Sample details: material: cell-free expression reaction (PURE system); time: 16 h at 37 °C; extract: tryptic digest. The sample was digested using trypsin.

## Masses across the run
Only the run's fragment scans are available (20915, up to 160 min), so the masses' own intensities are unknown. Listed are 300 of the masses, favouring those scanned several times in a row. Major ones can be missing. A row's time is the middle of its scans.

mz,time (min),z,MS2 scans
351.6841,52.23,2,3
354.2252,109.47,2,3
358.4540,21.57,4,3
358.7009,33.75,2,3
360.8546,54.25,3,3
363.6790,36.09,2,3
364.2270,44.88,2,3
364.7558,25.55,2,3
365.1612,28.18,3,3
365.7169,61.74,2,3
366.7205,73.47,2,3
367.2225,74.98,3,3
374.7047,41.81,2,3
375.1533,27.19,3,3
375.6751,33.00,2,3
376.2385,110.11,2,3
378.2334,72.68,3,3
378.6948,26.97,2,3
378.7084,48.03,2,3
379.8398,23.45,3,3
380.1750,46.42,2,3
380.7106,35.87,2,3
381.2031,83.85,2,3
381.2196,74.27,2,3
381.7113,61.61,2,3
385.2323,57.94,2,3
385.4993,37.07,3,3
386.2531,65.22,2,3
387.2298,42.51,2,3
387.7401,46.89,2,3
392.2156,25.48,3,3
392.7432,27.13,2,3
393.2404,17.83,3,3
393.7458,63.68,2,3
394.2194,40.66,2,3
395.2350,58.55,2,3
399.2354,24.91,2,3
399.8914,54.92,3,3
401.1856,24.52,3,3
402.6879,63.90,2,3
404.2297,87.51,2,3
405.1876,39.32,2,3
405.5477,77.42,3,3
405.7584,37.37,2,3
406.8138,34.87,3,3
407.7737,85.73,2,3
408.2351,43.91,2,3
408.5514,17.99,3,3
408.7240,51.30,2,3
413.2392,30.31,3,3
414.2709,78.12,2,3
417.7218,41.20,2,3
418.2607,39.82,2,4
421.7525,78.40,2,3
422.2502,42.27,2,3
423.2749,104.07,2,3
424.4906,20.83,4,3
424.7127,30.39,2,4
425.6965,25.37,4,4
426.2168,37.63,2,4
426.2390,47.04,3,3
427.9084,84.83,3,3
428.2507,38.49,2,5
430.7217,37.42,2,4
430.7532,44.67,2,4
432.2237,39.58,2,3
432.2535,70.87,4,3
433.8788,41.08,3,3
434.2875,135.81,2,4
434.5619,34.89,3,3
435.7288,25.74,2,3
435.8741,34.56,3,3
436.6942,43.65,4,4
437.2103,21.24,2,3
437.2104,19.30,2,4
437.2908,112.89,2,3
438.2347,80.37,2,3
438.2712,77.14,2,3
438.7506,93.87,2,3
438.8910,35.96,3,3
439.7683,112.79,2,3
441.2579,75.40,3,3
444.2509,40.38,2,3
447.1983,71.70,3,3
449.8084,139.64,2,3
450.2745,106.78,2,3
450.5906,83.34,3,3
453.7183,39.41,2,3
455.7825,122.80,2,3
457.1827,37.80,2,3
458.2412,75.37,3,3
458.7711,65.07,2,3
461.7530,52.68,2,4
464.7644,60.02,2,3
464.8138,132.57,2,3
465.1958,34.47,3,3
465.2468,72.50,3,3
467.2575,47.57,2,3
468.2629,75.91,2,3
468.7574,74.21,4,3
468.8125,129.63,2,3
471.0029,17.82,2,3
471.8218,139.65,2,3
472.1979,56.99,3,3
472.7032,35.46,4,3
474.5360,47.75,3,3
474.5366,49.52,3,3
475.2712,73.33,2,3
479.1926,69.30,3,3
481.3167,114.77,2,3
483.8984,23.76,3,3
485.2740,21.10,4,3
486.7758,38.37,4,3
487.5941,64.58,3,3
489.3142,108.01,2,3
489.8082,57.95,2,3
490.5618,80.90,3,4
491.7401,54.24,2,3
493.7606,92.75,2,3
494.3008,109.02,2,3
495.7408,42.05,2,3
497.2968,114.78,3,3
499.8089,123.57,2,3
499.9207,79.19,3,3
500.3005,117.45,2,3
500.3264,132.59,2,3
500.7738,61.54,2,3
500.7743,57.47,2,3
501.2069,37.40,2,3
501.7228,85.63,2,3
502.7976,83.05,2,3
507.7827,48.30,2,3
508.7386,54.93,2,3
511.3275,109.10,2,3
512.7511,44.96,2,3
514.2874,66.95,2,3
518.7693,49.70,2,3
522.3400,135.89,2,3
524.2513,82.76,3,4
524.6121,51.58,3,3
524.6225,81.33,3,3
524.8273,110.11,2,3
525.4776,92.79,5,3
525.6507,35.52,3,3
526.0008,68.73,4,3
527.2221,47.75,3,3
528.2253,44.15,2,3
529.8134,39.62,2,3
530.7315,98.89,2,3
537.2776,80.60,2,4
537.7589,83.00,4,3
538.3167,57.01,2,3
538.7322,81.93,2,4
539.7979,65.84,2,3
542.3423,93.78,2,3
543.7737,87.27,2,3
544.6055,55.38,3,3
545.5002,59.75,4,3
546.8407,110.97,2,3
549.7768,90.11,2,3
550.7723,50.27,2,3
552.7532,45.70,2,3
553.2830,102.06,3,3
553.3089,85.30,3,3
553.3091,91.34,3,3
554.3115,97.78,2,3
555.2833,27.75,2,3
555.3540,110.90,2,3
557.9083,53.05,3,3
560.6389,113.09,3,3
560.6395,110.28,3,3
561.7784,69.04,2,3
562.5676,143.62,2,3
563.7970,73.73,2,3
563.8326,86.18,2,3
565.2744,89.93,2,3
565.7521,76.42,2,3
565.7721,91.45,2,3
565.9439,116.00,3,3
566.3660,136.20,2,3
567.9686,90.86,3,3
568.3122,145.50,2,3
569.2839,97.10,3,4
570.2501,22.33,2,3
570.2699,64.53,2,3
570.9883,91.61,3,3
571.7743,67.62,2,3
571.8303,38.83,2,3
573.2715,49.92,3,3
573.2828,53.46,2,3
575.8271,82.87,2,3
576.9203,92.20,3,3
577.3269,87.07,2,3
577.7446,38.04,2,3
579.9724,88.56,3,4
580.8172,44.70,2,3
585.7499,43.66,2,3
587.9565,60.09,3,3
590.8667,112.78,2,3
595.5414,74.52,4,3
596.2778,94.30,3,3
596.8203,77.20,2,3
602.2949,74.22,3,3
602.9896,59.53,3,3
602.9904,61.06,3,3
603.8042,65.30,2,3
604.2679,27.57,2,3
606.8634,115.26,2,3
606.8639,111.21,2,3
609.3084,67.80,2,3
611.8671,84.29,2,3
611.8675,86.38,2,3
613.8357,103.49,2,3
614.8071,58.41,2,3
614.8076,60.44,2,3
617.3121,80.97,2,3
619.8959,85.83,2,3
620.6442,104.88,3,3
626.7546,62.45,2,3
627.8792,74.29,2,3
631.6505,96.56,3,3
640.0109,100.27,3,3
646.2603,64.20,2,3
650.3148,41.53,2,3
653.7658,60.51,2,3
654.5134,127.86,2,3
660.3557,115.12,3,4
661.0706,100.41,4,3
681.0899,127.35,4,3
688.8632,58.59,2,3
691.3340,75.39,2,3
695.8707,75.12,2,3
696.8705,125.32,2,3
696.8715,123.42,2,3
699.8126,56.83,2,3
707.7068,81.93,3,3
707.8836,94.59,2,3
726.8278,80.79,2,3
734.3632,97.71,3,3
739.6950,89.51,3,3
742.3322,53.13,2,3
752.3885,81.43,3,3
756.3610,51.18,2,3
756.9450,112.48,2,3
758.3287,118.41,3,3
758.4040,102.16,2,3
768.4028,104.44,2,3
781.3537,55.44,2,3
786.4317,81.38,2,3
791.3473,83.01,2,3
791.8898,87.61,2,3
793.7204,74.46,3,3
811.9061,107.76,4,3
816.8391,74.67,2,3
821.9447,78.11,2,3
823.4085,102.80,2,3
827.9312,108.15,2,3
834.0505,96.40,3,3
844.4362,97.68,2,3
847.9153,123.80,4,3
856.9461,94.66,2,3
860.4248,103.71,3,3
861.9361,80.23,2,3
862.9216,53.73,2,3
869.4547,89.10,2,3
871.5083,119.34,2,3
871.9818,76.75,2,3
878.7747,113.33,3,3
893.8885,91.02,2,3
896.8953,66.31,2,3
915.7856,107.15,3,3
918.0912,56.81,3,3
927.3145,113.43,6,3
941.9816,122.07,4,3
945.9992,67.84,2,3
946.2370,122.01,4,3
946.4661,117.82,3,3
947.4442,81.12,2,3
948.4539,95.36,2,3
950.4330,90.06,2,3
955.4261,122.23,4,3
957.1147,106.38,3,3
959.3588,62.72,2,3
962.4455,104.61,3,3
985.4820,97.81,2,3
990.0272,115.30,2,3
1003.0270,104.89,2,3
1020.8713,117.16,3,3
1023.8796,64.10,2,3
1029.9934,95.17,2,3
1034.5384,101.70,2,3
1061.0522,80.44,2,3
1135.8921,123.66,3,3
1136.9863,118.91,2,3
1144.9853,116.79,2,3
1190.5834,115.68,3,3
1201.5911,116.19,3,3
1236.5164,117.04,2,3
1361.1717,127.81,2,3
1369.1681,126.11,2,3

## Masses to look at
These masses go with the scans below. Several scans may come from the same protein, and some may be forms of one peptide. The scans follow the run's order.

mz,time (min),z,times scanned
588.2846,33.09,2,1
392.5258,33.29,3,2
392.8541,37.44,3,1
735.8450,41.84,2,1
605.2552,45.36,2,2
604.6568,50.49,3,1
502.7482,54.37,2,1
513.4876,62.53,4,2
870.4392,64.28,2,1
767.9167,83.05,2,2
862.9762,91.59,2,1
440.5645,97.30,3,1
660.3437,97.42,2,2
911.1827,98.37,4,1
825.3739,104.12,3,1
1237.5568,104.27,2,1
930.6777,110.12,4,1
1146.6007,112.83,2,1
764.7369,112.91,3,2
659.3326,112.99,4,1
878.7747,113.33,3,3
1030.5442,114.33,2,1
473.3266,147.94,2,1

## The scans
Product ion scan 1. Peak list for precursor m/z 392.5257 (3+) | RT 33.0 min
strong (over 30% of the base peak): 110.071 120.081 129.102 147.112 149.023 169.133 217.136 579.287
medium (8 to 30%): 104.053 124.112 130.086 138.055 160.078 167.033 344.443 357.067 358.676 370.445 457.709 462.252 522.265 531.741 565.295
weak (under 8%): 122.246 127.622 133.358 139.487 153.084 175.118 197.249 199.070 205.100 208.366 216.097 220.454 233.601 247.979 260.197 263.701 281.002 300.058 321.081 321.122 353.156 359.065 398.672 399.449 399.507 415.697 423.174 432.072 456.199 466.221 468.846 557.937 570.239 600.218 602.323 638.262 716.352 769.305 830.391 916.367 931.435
Rank 1: LMTNHGGGNFK (confidence 99%)
Protein: Histidine--tRNA ligase (hisS, P60908, Escherichia coli)
Marked peaks:
* 104.053 = immonium M
* 110.071 = immonium H
* 120.081 = immonium F
* 129.102 = y1-H2O
* 130.086 = y1-NH3
* 147.112 = y1
* 217.136 = a2
* 353.156 = int TNH
* 358.676 = y7²⁺
* 415.697 = y8²⁺
* 457.709 = y9-NH3²⁺
* 466.221 = y9²⁺
* 522.265 = y5
* 531.741 = y10²⁺
* 579.287 = y6
* 716.352 = y7
* 830.391 = y8
* 931.435 = y9

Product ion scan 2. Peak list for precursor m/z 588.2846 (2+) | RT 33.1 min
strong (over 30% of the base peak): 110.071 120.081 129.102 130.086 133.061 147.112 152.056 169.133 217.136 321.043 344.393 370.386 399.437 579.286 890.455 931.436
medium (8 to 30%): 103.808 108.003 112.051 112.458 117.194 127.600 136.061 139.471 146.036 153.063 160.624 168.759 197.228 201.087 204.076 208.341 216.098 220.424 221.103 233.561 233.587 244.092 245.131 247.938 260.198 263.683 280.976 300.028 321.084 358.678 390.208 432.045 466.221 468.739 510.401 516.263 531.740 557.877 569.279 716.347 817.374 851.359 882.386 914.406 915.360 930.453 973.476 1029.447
The same neutral mass as scan 1, at another charge and at about the same time. Recurring here: scan 1's y1, y6, y7, y7²⁺, y9, y9²⁺ and y10²⁺.
Rank 1: LMTNHGGGNFK (confidence 99%)
Protein: Histidine--tRNA ligase (hisS, P60908, Escherichia coli)
Marked peaks:
* 110.071 = immonium H
* 120.081 = immonium F
* 129.102 = y1-H2O
* 130.086 = y1-NH3
* 147.112 = y1
* 217.136 = a2
* 245.131 = b2
* 358.678 = y7²⁺
* 466.221 = y9²⁺
* 531.740 = y10²⁺
* 579.286 = y6
* 716.347 = y7
* 882.386 = b9
* 914.406 = y9-NH3
* 931.436 = y9
* 1029.447 = b10

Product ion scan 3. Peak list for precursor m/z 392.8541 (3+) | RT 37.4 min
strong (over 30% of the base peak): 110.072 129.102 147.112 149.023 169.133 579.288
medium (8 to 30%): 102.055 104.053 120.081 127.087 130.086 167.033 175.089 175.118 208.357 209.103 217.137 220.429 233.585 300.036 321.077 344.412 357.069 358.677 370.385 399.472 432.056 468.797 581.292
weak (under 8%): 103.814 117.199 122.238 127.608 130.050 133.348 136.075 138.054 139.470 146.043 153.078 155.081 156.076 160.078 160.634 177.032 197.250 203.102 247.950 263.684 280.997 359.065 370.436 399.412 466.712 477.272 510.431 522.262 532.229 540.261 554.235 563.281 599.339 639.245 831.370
Relative to scan 1, this peptide measures about 0.99 Da heavier. Shared peaks include that scan's y1, y5, y6 and y7²⁺. Shifted by that mass, divided by the ion's charge: scan 1's y8 to 831.370, y9²⁺ to 466.712, y10²⁺ to 532.229.
Rank 1: LMTN[+0.9840]HGGGNFK (confidence 98%)
Protein: Histidine--tRNA ligase (hisS, P60908, Escherichia coli)
Marked peaks:
* 104.053 = immonium M
* 110.072 = immonium H
* 120.081 = immonium F
* 129.102 = y1-H2O
* 130.086 = y1-NH3
* 147.112 = y1
* 217.137 = a2
* 358.677 = y7²⁺
* 466.712 = y9²⁺
* 522.262 = y5
* 532.229 = y10²⁺
* 579.288 = y6
* 831.370 = y8

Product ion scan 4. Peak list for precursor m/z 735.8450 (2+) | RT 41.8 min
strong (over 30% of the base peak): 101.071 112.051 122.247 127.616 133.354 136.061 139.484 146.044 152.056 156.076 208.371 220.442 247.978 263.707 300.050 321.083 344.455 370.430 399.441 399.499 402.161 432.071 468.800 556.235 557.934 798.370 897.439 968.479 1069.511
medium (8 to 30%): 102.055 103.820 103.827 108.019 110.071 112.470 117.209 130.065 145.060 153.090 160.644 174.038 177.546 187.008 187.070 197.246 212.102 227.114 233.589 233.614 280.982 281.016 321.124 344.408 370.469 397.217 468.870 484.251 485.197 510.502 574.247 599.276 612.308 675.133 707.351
Rank 1: SGEQTAVAQDSVAAH (confidence 99%)
Protein: Histidine--tRNA ligase (hisS, P60908, Escherichia coli)
Marked peaks:
* 101.071 = immonium Q
* 102.055 = immonium E
* 110.071 = immonium H
* 145.060 = b2
* 156.076 = y1
* 227.114 = y2
* 397.217 = y4
* 402.161 = b4
* 484.251 = y5
* 485.197 = b5-H2O
* 556.235 = b6-H2O
* 574.247 = b6
* 599.276 = y6
* 798.370 = y8
* 897.439 = y9
* 968.479 = y10
* 1069.511 = y11

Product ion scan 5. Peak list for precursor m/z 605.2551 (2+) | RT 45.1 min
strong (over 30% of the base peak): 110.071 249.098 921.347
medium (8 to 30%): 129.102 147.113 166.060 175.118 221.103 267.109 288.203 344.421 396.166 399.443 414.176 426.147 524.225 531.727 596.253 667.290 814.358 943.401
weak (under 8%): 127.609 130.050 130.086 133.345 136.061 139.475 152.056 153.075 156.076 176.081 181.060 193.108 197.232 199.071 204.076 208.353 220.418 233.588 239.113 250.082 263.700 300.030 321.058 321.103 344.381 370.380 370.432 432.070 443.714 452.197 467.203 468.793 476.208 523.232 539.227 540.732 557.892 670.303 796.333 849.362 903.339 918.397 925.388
Rank 1: EHFAGLC[+305.0682]K (confidence 90%)
Protein: Histidine--tRNA ligase (hisS, P60908, Escherichia coli)
Marked peaks:
* 110.071 = immonium H
* 129.102 = y1-H2O
* 130.086 = y1-NH3
* 147.113 = y1
* 239.113 = a2
* 249.098 = b2-H2O
* 267.109 = b2
* 396.166 = b3-H2O
* 414.176 = b3
* 467.203 = b4-H2O
* 524.225 = b5-H2O
* 540.732 = y7²⁺
* 596.253 = parent-H2O²⁺
* 796.333 = y5
* 943.401 = y6

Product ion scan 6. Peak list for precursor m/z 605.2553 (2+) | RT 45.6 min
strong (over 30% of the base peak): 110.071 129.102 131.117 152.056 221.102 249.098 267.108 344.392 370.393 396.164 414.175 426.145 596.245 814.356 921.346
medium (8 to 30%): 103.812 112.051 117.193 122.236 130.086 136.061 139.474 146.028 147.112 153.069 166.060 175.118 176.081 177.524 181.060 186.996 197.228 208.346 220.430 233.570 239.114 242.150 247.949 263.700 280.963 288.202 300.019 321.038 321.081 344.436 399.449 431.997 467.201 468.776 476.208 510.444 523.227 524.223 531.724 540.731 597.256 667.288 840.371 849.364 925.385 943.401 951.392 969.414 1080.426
Same precursor as scan 5. Recurring here: that scan's b2, b3, y1, y6 and y7²⁺.
Rank 1: EHFAGLC[+305.0682]K (confidence 90%)
Protein: Histidine--tRNA ligase (hisS, P60908, Escherichia coli)
Marked peaks:
* 110.071 = immonium H
* 129.102 = y1-H2O
* 130.086 = y1-NH3
* 147.112 = y1
* 239.114 = a2
* 242.150 = int AGL
* 249.098 = b2-H2O
* 267.108 = b2
* 396.164 = b3-H2O
* 414.175 = b3
* 467.201 = b4-H2O
* 524.223 = b5-H2O
* 540.731 = y7²⁺
* 596.245 = parent-H2O²⁺
* 943.401 = y6

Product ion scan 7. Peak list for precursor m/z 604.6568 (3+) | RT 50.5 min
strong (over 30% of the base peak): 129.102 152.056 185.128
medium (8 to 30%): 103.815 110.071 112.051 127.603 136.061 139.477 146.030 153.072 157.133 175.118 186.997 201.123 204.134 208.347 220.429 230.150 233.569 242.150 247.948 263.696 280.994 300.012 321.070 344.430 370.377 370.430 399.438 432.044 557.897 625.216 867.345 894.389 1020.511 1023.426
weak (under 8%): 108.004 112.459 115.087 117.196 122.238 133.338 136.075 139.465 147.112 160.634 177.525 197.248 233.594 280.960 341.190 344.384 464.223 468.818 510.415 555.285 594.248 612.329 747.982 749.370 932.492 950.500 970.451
Rank 1: unassigned

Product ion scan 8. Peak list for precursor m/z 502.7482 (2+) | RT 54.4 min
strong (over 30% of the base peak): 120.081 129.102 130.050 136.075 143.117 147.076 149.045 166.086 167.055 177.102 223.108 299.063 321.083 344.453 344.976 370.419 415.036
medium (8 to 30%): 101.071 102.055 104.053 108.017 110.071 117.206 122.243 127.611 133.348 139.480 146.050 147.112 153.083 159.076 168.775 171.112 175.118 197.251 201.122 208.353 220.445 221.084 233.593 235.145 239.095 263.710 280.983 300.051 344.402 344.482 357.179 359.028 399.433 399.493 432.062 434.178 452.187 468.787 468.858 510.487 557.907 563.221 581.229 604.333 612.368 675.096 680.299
Rank 1: unidentified

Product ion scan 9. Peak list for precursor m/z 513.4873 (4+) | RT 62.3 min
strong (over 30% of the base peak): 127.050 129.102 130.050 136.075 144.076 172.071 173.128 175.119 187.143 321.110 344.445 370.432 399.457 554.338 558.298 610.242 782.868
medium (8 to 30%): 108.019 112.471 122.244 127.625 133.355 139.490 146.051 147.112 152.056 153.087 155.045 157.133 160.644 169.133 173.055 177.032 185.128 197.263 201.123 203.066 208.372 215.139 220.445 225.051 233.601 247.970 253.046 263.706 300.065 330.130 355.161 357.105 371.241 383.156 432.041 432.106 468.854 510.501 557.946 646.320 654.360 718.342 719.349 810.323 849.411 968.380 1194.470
Rank 1: NGDSLTLRPEGTAGC[+305.0682]VR (confidence 35%); or anything else (confidence 65%)
Protein: Histidine--tRNA ligase (hisS, P60908, Escherichia coli), if the peptide is right
Marked peaks:
* 144.076 = a2
* 155.045 = b2-NH3
* 172.071 = b2
* 175.119 = y1
* 357.105 = b4-NH3
* 782.868 = y12²⁺
* 810.323 = y5
* 968.380 = y7
* 1194.470 = y9

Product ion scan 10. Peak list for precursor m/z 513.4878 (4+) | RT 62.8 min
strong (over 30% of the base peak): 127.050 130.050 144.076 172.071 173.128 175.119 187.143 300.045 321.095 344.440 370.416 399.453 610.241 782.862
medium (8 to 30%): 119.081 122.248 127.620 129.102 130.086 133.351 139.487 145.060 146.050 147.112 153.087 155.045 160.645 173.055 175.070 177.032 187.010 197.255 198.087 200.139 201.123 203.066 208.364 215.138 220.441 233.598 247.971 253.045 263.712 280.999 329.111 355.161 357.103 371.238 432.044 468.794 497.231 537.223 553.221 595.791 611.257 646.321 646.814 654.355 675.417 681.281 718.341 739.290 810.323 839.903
Rank 1: NGDSLTLRPEGTAGC[+305.0682]VR (confidence 40%); or anything else (confidence 60%)
Protein: Histidine--tRNA ligase (hisS, P60908, Escherichia coli), if the peptide is right
Marked peaks:
* 144.076 = a2
* 155.045 = b2-NH3
* 172.071 = b2
* 175.119 = y1
* 357.103 = b4-NH3
* 739.290 = y4
* 782.862 = y12²⁺
* 810.323 = y5

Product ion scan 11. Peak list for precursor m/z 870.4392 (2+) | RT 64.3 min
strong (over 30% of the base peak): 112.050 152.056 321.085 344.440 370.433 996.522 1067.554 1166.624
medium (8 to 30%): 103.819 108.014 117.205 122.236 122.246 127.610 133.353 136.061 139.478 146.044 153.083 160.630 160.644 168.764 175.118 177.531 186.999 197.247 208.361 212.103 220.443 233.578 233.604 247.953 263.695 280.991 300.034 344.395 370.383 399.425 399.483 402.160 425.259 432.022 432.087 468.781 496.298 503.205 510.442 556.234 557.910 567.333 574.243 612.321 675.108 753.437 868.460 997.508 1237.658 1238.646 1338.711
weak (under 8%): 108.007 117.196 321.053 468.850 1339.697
Relative to scan 4, the neutral mass is about 269.19 Da heavier. Shared peaks include scan 4's b4 and b6. Shifted by that mass: that scan's y1 to 425.259 (y3 here), y2 to 496.298 (y4 here), y5 to 753.437 (y7 here), y6 to 868.460 (y8 here), y8 to 1067.554 (y10 here).
Rank 1: SGEQTAVAQDSVAAHLR (confidence 99%)
Protein: Histidine--tRNA ligase (hisS, P60908, Escherichia coli)
Marked peaks:
* 175.118 = y1
* 402.160 = b4
* 425.259 = y3
* 496.298 = y4
* 503.205 = b5
* 556.234 = b6-H2O
* 567.333 = y5
* 574.243 = b6
* 753.437 = y7
* 868.460 = y8
* 996.522 = y9
* 1067.554 = y10
* 1166.624 = y11
* 1237.658 = y12
* 1338.711 = y13

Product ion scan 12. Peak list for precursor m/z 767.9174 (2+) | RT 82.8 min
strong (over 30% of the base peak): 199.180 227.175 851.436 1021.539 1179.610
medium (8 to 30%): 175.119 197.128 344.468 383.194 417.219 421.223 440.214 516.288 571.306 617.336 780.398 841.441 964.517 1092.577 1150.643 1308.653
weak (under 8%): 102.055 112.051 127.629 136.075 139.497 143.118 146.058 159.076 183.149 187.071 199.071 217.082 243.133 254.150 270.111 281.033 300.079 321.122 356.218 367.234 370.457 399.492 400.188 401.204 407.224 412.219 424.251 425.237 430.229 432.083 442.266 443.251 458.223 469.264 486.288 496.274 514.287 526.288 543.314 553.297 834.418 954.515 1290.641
Rank 1: LLESAGIAYTVNQR (confidence 99%)
Protein: Histidine--tRNA ligase (hisS, P60908, Escherichia coli)
Marked peaks:
* 102.055 = immonium E
* 136.075 = immonium Y
* 159.076 = int SA
* 175.119 = y1
* 199.071 = int ES-H2O
* 199.180 = a2
* 217.082 = int ES
* 227.175 = b2
* 243.133 = int LE
* 356.218 = b3
* 401.204 = int LESA
* 417.219 = y3
* 425.237 = b4-H2O
* 443.251 = b4
* 486.288 = a5
* 496.274 = b5-H2O
* 514.287 = b5
* 516.288 = y4
* 543.314 = a6
* 553.297 = b6-H2O
* 571.306 = b6
* 617.336 = y5
* 780.398 = y6
* 851.436 = y7
* 964.517 = y8
* 1021.539 = y9
* 1092.577 = y10
* 1179.610 = y11
* 1290.641 = y12-H2O
* 1308.653 = y12

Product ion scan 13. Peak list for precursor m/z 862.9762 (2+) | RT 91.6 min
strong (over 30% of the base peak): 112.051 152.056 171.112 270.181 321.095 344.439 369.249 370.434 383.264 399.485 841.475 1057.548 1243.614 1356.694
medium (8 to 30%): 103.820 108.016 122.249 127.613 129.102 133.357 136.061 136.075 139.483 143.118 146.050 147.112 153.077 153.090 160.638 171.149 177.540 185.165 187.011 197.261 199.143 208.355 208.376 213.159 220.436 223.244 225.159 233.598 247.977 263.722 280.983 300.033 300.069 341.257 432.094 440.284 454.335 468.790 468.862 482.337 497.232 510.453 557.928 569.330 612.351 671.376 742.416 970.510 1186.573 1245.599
Rank 1: VAVVLGESEVAN[-17.0265]GTAVVK (confidence 65%); or anything else (confidence 35%)
Protein: Histidine--tRNA ligase (hisS, P60908, Escherichia coli), if the peptide is right
Marked peaks:
* 129.102 = y1-H2O
* 143.118 = a2
* 147.112 = y1
* 171.112 = b2
* 270.181 = b3
* 369.249 = b4
* 383.264 = int AVVL
* 454.335 = a5
* 482.337 = b5
* 671.376 = y7
* 742.416 = y8
* 841.475 = y9
* 970.510 = y10
* 1057.548 = y11
* 1243.614 = y13
* 1356.694 = y14

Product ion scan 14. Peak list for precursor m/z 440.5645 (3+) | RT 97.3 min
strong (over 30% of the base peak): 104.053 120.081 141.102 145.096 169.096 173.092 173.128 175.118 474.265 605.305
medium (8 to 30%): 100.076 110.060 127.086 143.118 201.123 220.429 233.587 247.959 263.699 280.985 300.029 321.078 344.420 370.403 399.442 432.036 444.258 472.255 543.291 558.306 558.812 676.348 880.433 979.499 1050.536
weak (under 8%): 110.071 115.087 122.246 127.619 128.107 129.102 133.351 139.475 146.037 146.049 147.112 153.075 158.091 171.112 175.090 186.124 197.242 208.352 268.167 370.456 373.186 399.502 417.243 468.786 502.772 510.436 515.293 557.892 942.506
Rank 1: ATPAVGFAMGLER (confidence 99%)
Protein: Histidine--tRNA ligase (hisS, P60908, Escherichia coli)
Marked peaks:
* 104.053 = immonium M
* 120.081 = immonium F
* 141.102 = int PA-CO
* 143.118 = int AV-CO
* 145.096 = a2
* 158.091 = y1-NH3
* 169.096 = int PA
* 171.112 = int AV
* 173.092 = b2
* 175.118 = y1
* 268.167 = int PAV
* 373.186 = int AMGL
* 417.243 = y3
* 472.255 = int PAVGF
* 474.265 = y4
* 543.291 = int PAVGFA
* 605.305 = y5
* 676.348 = y6
* 880.433 = y8
* 979.499 = y9
* 1050.536 = y10

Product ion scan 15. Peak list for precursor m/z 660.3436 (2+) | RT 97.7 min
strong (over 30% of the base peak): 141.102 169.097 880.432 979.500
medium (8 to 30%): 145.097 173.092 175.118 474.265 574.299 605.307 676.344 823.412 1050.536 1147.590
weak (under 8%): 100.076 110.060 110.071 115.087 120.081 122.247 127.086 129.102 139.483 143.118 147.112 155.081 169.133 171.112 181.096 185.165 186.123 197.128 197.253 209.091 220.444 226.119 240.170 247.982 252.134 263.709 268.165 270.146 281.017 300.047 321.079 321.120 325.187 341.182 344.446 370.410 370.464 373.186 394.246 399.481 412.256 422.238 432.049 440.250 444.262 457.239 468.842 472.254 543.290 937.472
The same neutral mass as scan 14, in a different charge state and at about the same time. Shared peaks include scan 14's b2, y1, y4, y5, y6, y8, y9 and y10.
Rank 1: ATPAVGFAMGLER (confidence 99%)
Protein: Histidine--tRNA ligase (hisS, P60908, Escherichia coli)
Marked peaks:
* 120.081 = immonium F
* 141.102 = int PA-CO
* 143.118 = int AV-CO
* 145.097 = a2
* 155.081 = b2-H2O
* 169.097 = int PA
* 171.112 = int AV
* 173.092 = b2
* 175.118 = y1
* 252.134 = b3-H2O
* 268.165 = int PAV
* 270.146 = b3
* 325.187 = int PAVG
* 341.182 = b4
* 412.256 = a5
* 422.238 = b5-H2O
* 440.250 = b5
* 457.239 = y4-NH3
* 472.254 = int PAVGF
* 474.265 = y4
* 543.290 = int PAVGFA
* 574.299 = y11²⁺
* 605.307 = y5
* 676.344 = y6
* 823.412 = y7
* 880.432 = y8
* 979.500 = y9
* 1050.536 = y10
* 1147.590 = y11

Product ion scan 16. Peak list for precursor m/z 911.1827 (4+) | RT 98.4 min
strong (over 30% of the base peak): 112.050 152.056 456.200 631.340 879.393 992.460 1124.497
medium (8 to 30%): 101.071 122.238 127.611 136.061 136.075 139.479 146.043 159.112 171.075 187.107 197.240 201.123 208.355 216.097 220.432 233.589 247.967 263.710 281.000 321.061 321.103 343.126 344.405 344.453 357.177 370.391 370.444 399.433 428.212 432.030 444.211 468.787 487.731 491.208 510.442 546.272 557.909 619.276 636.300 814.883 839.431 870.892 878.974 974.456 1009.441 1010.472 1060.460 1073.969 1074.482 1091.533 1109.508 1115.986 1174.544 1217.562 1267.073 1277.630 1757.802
Rank 1: QSSGLYSLSSVVSVTSSSQPVTC[+305.0682]NVAHPATNTK (confidence 30%); or anything else (confidence 70%)
Marked peaks:
* 101.071 = a1
* 136.075 = immonium Y
* 216.097 = b2
* 343.126 = b4-NH3
* 456.200 = b5-NH3
* 619.276 = b6-NH3
* 631.340 = y6
* 636.300 = b6
* 839.431 = y8
* 870.892 = y14-NH3²⁺
* 879.393 = y14²⁺
* 992.460 = b10-H2O
* 1010.472 = b10
* 1073.969 = y18²⁺
* 1091.533 = b11-H2O
* 1115.986 = y19-NH3²⁺
* 1124.497 = y19²⁺
* 1217.562 = y21²⁺
* 1267.073 = y22²⁺
* 1277.630 = b13-H2O
* 1757.802 = y14

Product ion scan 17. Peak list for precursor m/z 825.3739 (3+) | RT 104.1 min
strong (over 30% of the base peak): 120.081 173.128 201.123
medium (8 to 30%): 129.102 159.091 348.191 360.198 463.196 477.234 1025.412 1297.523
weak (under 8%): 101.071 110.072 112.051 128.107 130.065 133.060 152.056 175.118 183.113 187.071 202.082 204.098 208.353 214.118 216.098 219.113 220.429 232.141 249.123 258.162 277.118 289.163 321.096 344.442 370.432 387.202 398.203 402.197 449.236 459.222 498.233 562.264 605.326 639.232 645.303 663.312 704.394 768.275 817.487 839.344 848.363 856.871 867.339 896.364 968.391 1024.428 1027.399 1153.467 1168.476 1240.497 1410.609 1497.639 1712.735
Rank 1: TVFEWVTNSLGSQGTVC[+305.0682]AGGR (confidence 90%)
Protein: Histidine--tRNA ligase (hisS, P60908, Escherichia coli)
Marked peaks:
* 101.071 = immonium Q
* 120.081 = immonium F
* 159.091 = immonium W
* 173.128 = a2
* 175.118 = y1
* 183.113 = b2-H2O
* 201.123 = b2
* 202.082 = int NS
* 216.098 = int TN
* 232.141 = y2
* 249.123 = int FE-CO
* 277.118 = int FE
* 289.163 = y3
* 348.191 = b3
* 360.198 = y4
* 387.202 = int WVT
* 402.197 = int VTNS
* 449.236 = a4
* 459.222 = b4-H2O
* 463.196 = int FEW
* 477.234 = b4
* 562.264 = int VFEW
* 645.303 = b5-H2O
* 663.312 = b5
* 768.275 = y5
* 848.363 = y15-NH3²⁺
* 856.871 = y15²⁺
* 867.339 = y6
* 968.391 = y7
* 1025.412 = y8
* 1153.467 = y9
* 1240.497 = y10
* 1297.523 = y11
* 1410.609 = y12
* 1497.639 = y13
* 1712.735 = y15

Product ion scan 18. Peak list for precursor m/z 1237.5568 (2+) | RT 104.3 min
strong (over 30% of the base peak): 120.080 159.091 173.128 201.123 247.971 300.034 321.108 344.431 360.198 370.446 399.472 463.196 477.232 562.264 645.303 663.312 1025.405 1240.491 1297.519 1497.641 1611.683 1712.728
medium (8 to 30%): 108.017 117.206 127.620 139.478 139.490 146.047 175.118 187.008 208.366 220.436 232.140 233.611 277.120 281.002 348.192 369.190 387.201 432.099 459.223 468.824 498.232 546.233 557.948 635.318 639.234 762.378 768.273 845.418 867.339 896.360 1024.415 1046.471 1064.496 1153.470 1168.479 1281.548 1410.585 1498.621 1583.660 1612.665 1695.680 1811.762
Same neutral mass as scan 17, in a different charge state and at about the same time. The peaks in common include scan 17's y6, y8, y9, y10, y11, y12, y13 and y15.
Rank 1: TVFEWVTNSLGSQGTVC[+305.0682]AGGR (confidence 90%)
Protein: Histidine--tRNA ligase (hisS, P60908, Escherichia coli)
Marked peaks:
* 120.080 = immonium F
* 159.091 = immonium W
* 173.128 = a2
* 175.118 = y1
* 201.123 = b2
* 232.140 = y2
* 348.192 = b3
* 360.198 = y4
* 369.190 = int WVT-H2O
* 387.201 = int WVT
* 459.223 = b4-H2O
* 463.196 = int FEW
* 477.232 = b4
* 562.264 = int VFEW
* 635.318 = a5
* 645.303 = b5-H2O
* 663.312 = b5
* 762.378 = b6
* 768.273 = y5
* 845.418 = b7-H2O
* 867.339 = y6
* 1025.405 = y8
* 1064.496 = b9
* 1153.470 = y9
* 1240.491 = y10
* 1297.519 = y11
* 1410.585 = y12
* 1497.641 = y13
* 1611.683 = y14
* 1695.680 = y15-NH3
* 1712.728 = y15

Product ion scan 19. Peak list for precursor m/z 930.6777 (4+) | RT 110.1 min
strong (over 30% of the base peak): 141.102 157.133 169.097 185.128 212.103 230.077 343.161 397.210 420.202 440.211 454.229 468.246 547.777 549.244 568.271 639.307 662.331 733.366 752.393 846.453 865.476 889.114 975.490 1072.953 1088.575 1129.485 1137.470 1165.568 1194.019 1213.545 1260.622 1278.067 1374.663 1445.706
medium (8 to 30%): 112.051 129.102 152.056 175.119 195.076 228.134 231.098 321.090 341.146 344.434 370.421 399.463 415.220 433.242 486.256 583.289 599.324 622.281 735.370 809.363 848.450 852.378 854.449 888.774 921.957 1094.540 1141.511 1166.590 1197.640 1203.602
Rank 1: NPEVQALLNDAPALGDYLDEESREHFAGLC[+305.0682]K (confidence 30%); or anything else (confidence 70%)
Protein: Histidine--tRNA ligase (hisS, P60908, Escherichia coli), if the peptide is right
Marked peaks:
* 129.102 = y1-H2O
* 195.076 = b2-NH3
* 212.103 = b2
* 341.146 = b3
* 343.161 = int LND
* 440.211 = b4
* 454.229 = int PEVQ
* 568.271 = b5
* 622.281 = b6-NH3
* 639.307 = b6
* 735.370 = b7-NH3
* 752.393 = b7
* 848.450 = b8-NH3
* 852.378 = y20³⁺
* 865.476 = b8
* 1094.540 = b10
* 1137.470 = y17²⁺
* 1165.568 = b11
* 1194.019 = y18²⁺
* 1278.067 = y20²⁺

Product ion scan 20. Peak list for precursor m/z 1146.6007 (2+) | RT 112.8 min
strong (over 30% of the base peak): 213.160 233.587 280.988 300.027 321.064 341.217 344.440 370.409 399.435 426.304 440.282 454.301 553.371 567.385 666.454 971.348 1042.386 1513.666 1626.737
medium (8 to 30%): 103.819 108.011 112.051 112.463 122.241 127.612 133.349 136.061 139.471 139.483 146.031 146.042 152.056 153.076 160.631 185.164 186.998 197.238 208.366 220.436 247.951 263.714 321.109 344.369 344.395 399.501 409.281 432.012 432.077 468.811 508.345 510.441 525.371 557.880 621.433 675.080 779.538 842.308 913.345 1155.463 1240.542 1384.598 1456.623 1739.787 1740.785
Rank 1: LVLGAVILGSTLLAGC[+305.0682]SSNAK (confidence 30%); or anything else (confidence 70%)
Protein: Major outer membrane lipoprotein Lpp (lpp, P69778, Escherichia coli), if the peptide is right
Marked peaks:
* 185.164 = a2
* 213.160 = b2
* 341.217 = int VLGA
* 426.304 = a5
* 454.301 = b5
* 525.371 = a6
* 553.371 = b6
* 666.454 = b7
* 779.538 = b8
* 971.348 = y7
* 1042.386 = y8
* 1155.463 = y9
* 1456.623 = y12
* 1513.666 = y13
* 1626.737 = y14

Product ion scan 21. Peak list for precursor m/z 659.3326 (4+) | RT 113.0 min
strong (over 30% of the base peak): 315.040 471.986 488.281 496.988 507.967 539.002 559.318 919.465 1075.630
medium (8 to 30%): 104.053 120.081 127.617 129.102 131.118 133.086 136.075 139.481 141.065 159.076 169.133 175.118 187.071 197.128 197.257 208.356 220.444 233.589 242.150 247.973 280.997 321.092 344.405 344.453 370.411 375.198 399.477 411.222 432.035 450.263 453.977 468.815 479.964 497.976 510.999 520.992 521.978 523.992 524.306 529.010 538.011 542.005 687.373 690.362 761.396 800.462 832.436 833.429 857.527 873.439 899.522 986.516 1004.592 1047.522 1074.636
Rank 1: ADPVVDIYLVASGADTQSAAMALAER (confidence 90%)
Protein: Histidine--tRNA ligase (hisS, P60908, Escherichia coli)
Marked peaks:
* 104.053 = immonium M
* 136.075 = immonium Y
* 159.076 = a2
* 175.118 = y1
* 187.071 = b2
* 375.198 = y3
* 411.222 = int DPVV
* 488.281 = y4
* 524.306 = int PVVDI
* 559.318 = y5
* 687.373 = int PVVDIY
* 690.362 = y6
* 761.396 = y7
* 832.436 = y8
* 873.439 = b8
* 919.465 = y9
* 986.516 = b9
* 1047.522 = y10

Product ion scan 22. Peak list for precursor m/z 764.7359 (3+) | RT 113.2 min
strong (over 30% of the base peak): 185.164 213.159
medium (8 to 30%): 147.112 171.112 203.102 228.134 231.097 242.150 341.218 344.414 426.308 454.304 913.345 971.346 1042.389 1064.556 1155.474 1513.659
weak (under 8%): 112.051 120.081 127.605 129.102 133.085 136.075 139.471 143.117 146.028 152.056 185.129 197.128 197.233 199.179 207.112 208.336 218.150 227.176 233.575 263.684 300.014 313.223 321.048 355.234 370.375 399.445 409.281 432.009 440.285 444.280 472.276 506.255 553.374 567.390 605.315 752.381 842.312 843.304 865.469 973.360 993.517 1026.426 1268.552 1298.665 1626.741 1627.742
Rank 1: LVLGAVILGSTLLAGC[+305.0682]SSNAK (confidence 90%)
Protein: Major outer membrane lipoprotein Lpp (lpp, P69778, Escherichia coli)
Marked peaks:
* 129.102 = y1-H2O
* 143.117 = int LG-CO
* 147.112 = y1
* 171.112 = int LG
* 185.129 = int LA
* 185.164 = a2
* 199.179 = int IL-CO
* 213.159 = b2
* 218.150 = y2
* 227.176 = int IL
* 228.134 = int GAV
* 242.150 = int LGA
* 341.218 = int VLGA
* 355.234 = int LLAG
* 426.308 = a5
* 454.304 = b5
* 506.255 = y5
* 553.374 = b6
* 971.346 = y7
* 1042.389 = y8
* 1155.474 = y9
* 1268.552 = y10
* 1513.659 = y13
* 1626.741 = y14
* 1627.742 = y14 M+1

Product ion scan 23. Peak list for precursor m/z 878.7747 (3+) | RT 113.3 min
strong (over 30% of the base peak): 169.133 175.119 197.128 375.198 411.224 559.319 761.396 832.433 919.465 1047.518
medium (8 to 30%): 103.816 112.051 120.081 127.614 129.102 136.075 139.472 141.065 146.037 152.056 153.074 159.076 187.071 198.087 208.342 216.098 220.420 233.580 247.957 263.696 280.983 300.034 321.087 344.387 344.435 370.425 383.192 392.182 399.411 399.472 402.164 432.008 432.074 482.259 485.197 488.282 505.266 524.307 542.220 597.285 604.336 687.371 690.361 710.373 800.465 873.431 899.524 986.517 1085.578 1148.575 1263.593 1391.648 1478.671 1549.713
The same neutral mass as scan 21, at another charge and at about the same time. Recurring here: that scan's y3, y4, y5, y6, y7, y8, y9 and y10.
Rank 1: ADPVVDIYLVASGADTQSAAMALAER (confidence 99%)
Protein: Histidine--tRNA ligase (hisS, P60908, Escherichia coli)
Marked peaks:
* 136.075 = immonium Y
* 159.076 = a2
* 169.133 = int PV-CO
* 175.119 = y1
* 187.071 = b2
* 197.128 = int PV
* 198.087 = int QS-H2O
* 216.098 = int QS
* 375.198 = y3
* 383.192 = b4
* 392.182 = int DIY
* 411.224 = int DPVV
* 482.259 = b5
* 488.282 = y4
* 505.266 = int DIYL
* 524.307 = int PVVDI
* 559.319 = y5
* 597.285 = b6
* 687.371 = int PVVDIY
* 690.361 = y6
* 710.373 = b7
* 761.396 = y7
* 832.433 = y8
* 873.431 = b8
* 919.465 = y9
* 986.517 = b9
* 1047.518 = y10
* 1085.578 = b10
* 1148.575 = y11
* 1263.593 = y12
* 1391.648 = y14
* 1478.671 = y15
* 1549.713 = y16

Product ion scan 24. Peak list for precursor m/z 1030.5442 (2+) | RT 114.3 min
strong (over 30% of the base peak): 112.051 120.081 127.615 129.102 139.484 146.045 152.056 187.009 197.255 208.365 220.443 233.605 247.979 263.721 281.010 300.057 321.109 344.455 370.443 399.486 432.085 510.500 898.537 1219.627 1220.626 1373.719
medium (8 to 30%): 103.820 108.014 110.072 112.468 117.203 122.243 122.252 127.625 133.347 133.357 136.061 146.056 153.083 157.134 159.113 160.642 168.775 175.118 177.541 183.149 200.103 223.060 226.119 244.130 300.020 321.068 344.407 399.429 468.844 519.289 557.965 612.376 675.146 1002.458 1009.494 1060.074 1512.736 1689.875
Rank 1: unidentified

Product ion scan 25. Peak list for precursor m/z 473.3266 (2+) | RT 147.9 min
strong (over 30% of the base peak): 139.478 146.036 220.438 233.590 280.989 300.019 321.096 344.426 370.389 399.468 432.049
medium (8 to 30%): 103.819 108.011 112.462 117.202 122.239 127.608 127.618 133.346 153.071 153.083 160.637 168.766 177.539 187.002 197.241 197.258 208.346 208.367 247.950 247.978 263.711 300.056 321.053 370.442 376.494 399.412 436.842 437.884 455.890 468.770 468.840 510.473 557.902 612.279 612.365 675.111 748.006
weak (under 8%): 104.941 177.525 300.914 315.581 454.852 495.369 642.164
Rank 1: unknown

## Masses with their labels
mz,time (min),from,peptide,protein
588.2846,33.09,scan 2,LMTNHGGGNFK,hisS
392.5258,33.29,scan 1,LMTNHGGGNFK,hisS
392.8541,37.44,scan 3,LMTN[+0.9840]HGGGNFK,hisS
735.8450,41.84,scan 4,SGEQTAVAQDSVAAH,hisS
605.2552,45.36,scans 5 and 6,EHFAGLC[+305.0682]K,hisS
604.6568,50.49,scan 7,unlabelled,-
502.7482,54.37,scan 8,unlabelled,-
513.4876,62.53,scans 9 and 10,NGDSLTLRPEGTAGC[+305.0682]VR (only a guess),"hisS, if the peptide is right"
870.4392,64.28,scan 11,SGEQTAVAQDSVAAHLR,hisS
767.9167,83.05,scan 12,LLESAGIAYTVNQR,hisS
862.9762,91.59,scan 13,VAVVLGESEVAN[-17.0265]GTAVVK (uncertain),"hisS, if the peptide is right"
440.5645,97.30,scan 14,ATPAVGFAMGLER,hisS
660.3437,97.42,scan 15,ATPAVGFAMGLER,hisS
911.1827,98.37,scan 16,QSSGLYSLSSVVSVTSSSQPVTC[+305.0682]NVAHPATNTK (only a guess),-
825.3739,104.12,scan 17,TVFEWVTNSLGSQGTVC[+305.0682]AGGR,hisS
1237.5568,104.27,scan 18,TVFEWVTNSLGSQGTVC[+305.0682]AGGR,hisS
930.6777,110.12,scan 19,NPEVQALLNDAPALGDYLDEESREHFAGLC[+305.0682]K (only a guess),"hisS, if the peptide is right"
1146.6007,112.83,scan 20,LVLGAVILGSTLLAGC[+305.0682]SSNAK (only a guess),"lpp, if the peptide is right"
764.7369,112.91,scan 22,LVLGAVILGSTLLAGC[+305.0682]SSNAK,lpp
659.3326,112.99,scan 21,ADPVVDIYLVASGADTQSAAMALAER,hisS
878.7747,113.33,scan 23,ADPVVDIYLVASGADTQSAAMALAER,hisS
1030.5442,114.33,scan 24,unlabelled,-
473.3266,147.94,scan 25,unlabelled,-

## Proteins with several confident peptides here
- Scans 1, 2, 3, 4, 5, 6, 11, 12, 14, 15, 17, 18, 21 and 23: 8 peptides of Histidine--tRNA ligase (hisS, P60908, Escherichia coli). These scans cover residues 235-256, 267-287, 299-311, 325-350, 360-370 and 404-420 of its 424 residues. Scans 9, 10, 13 and 19 may belong here too.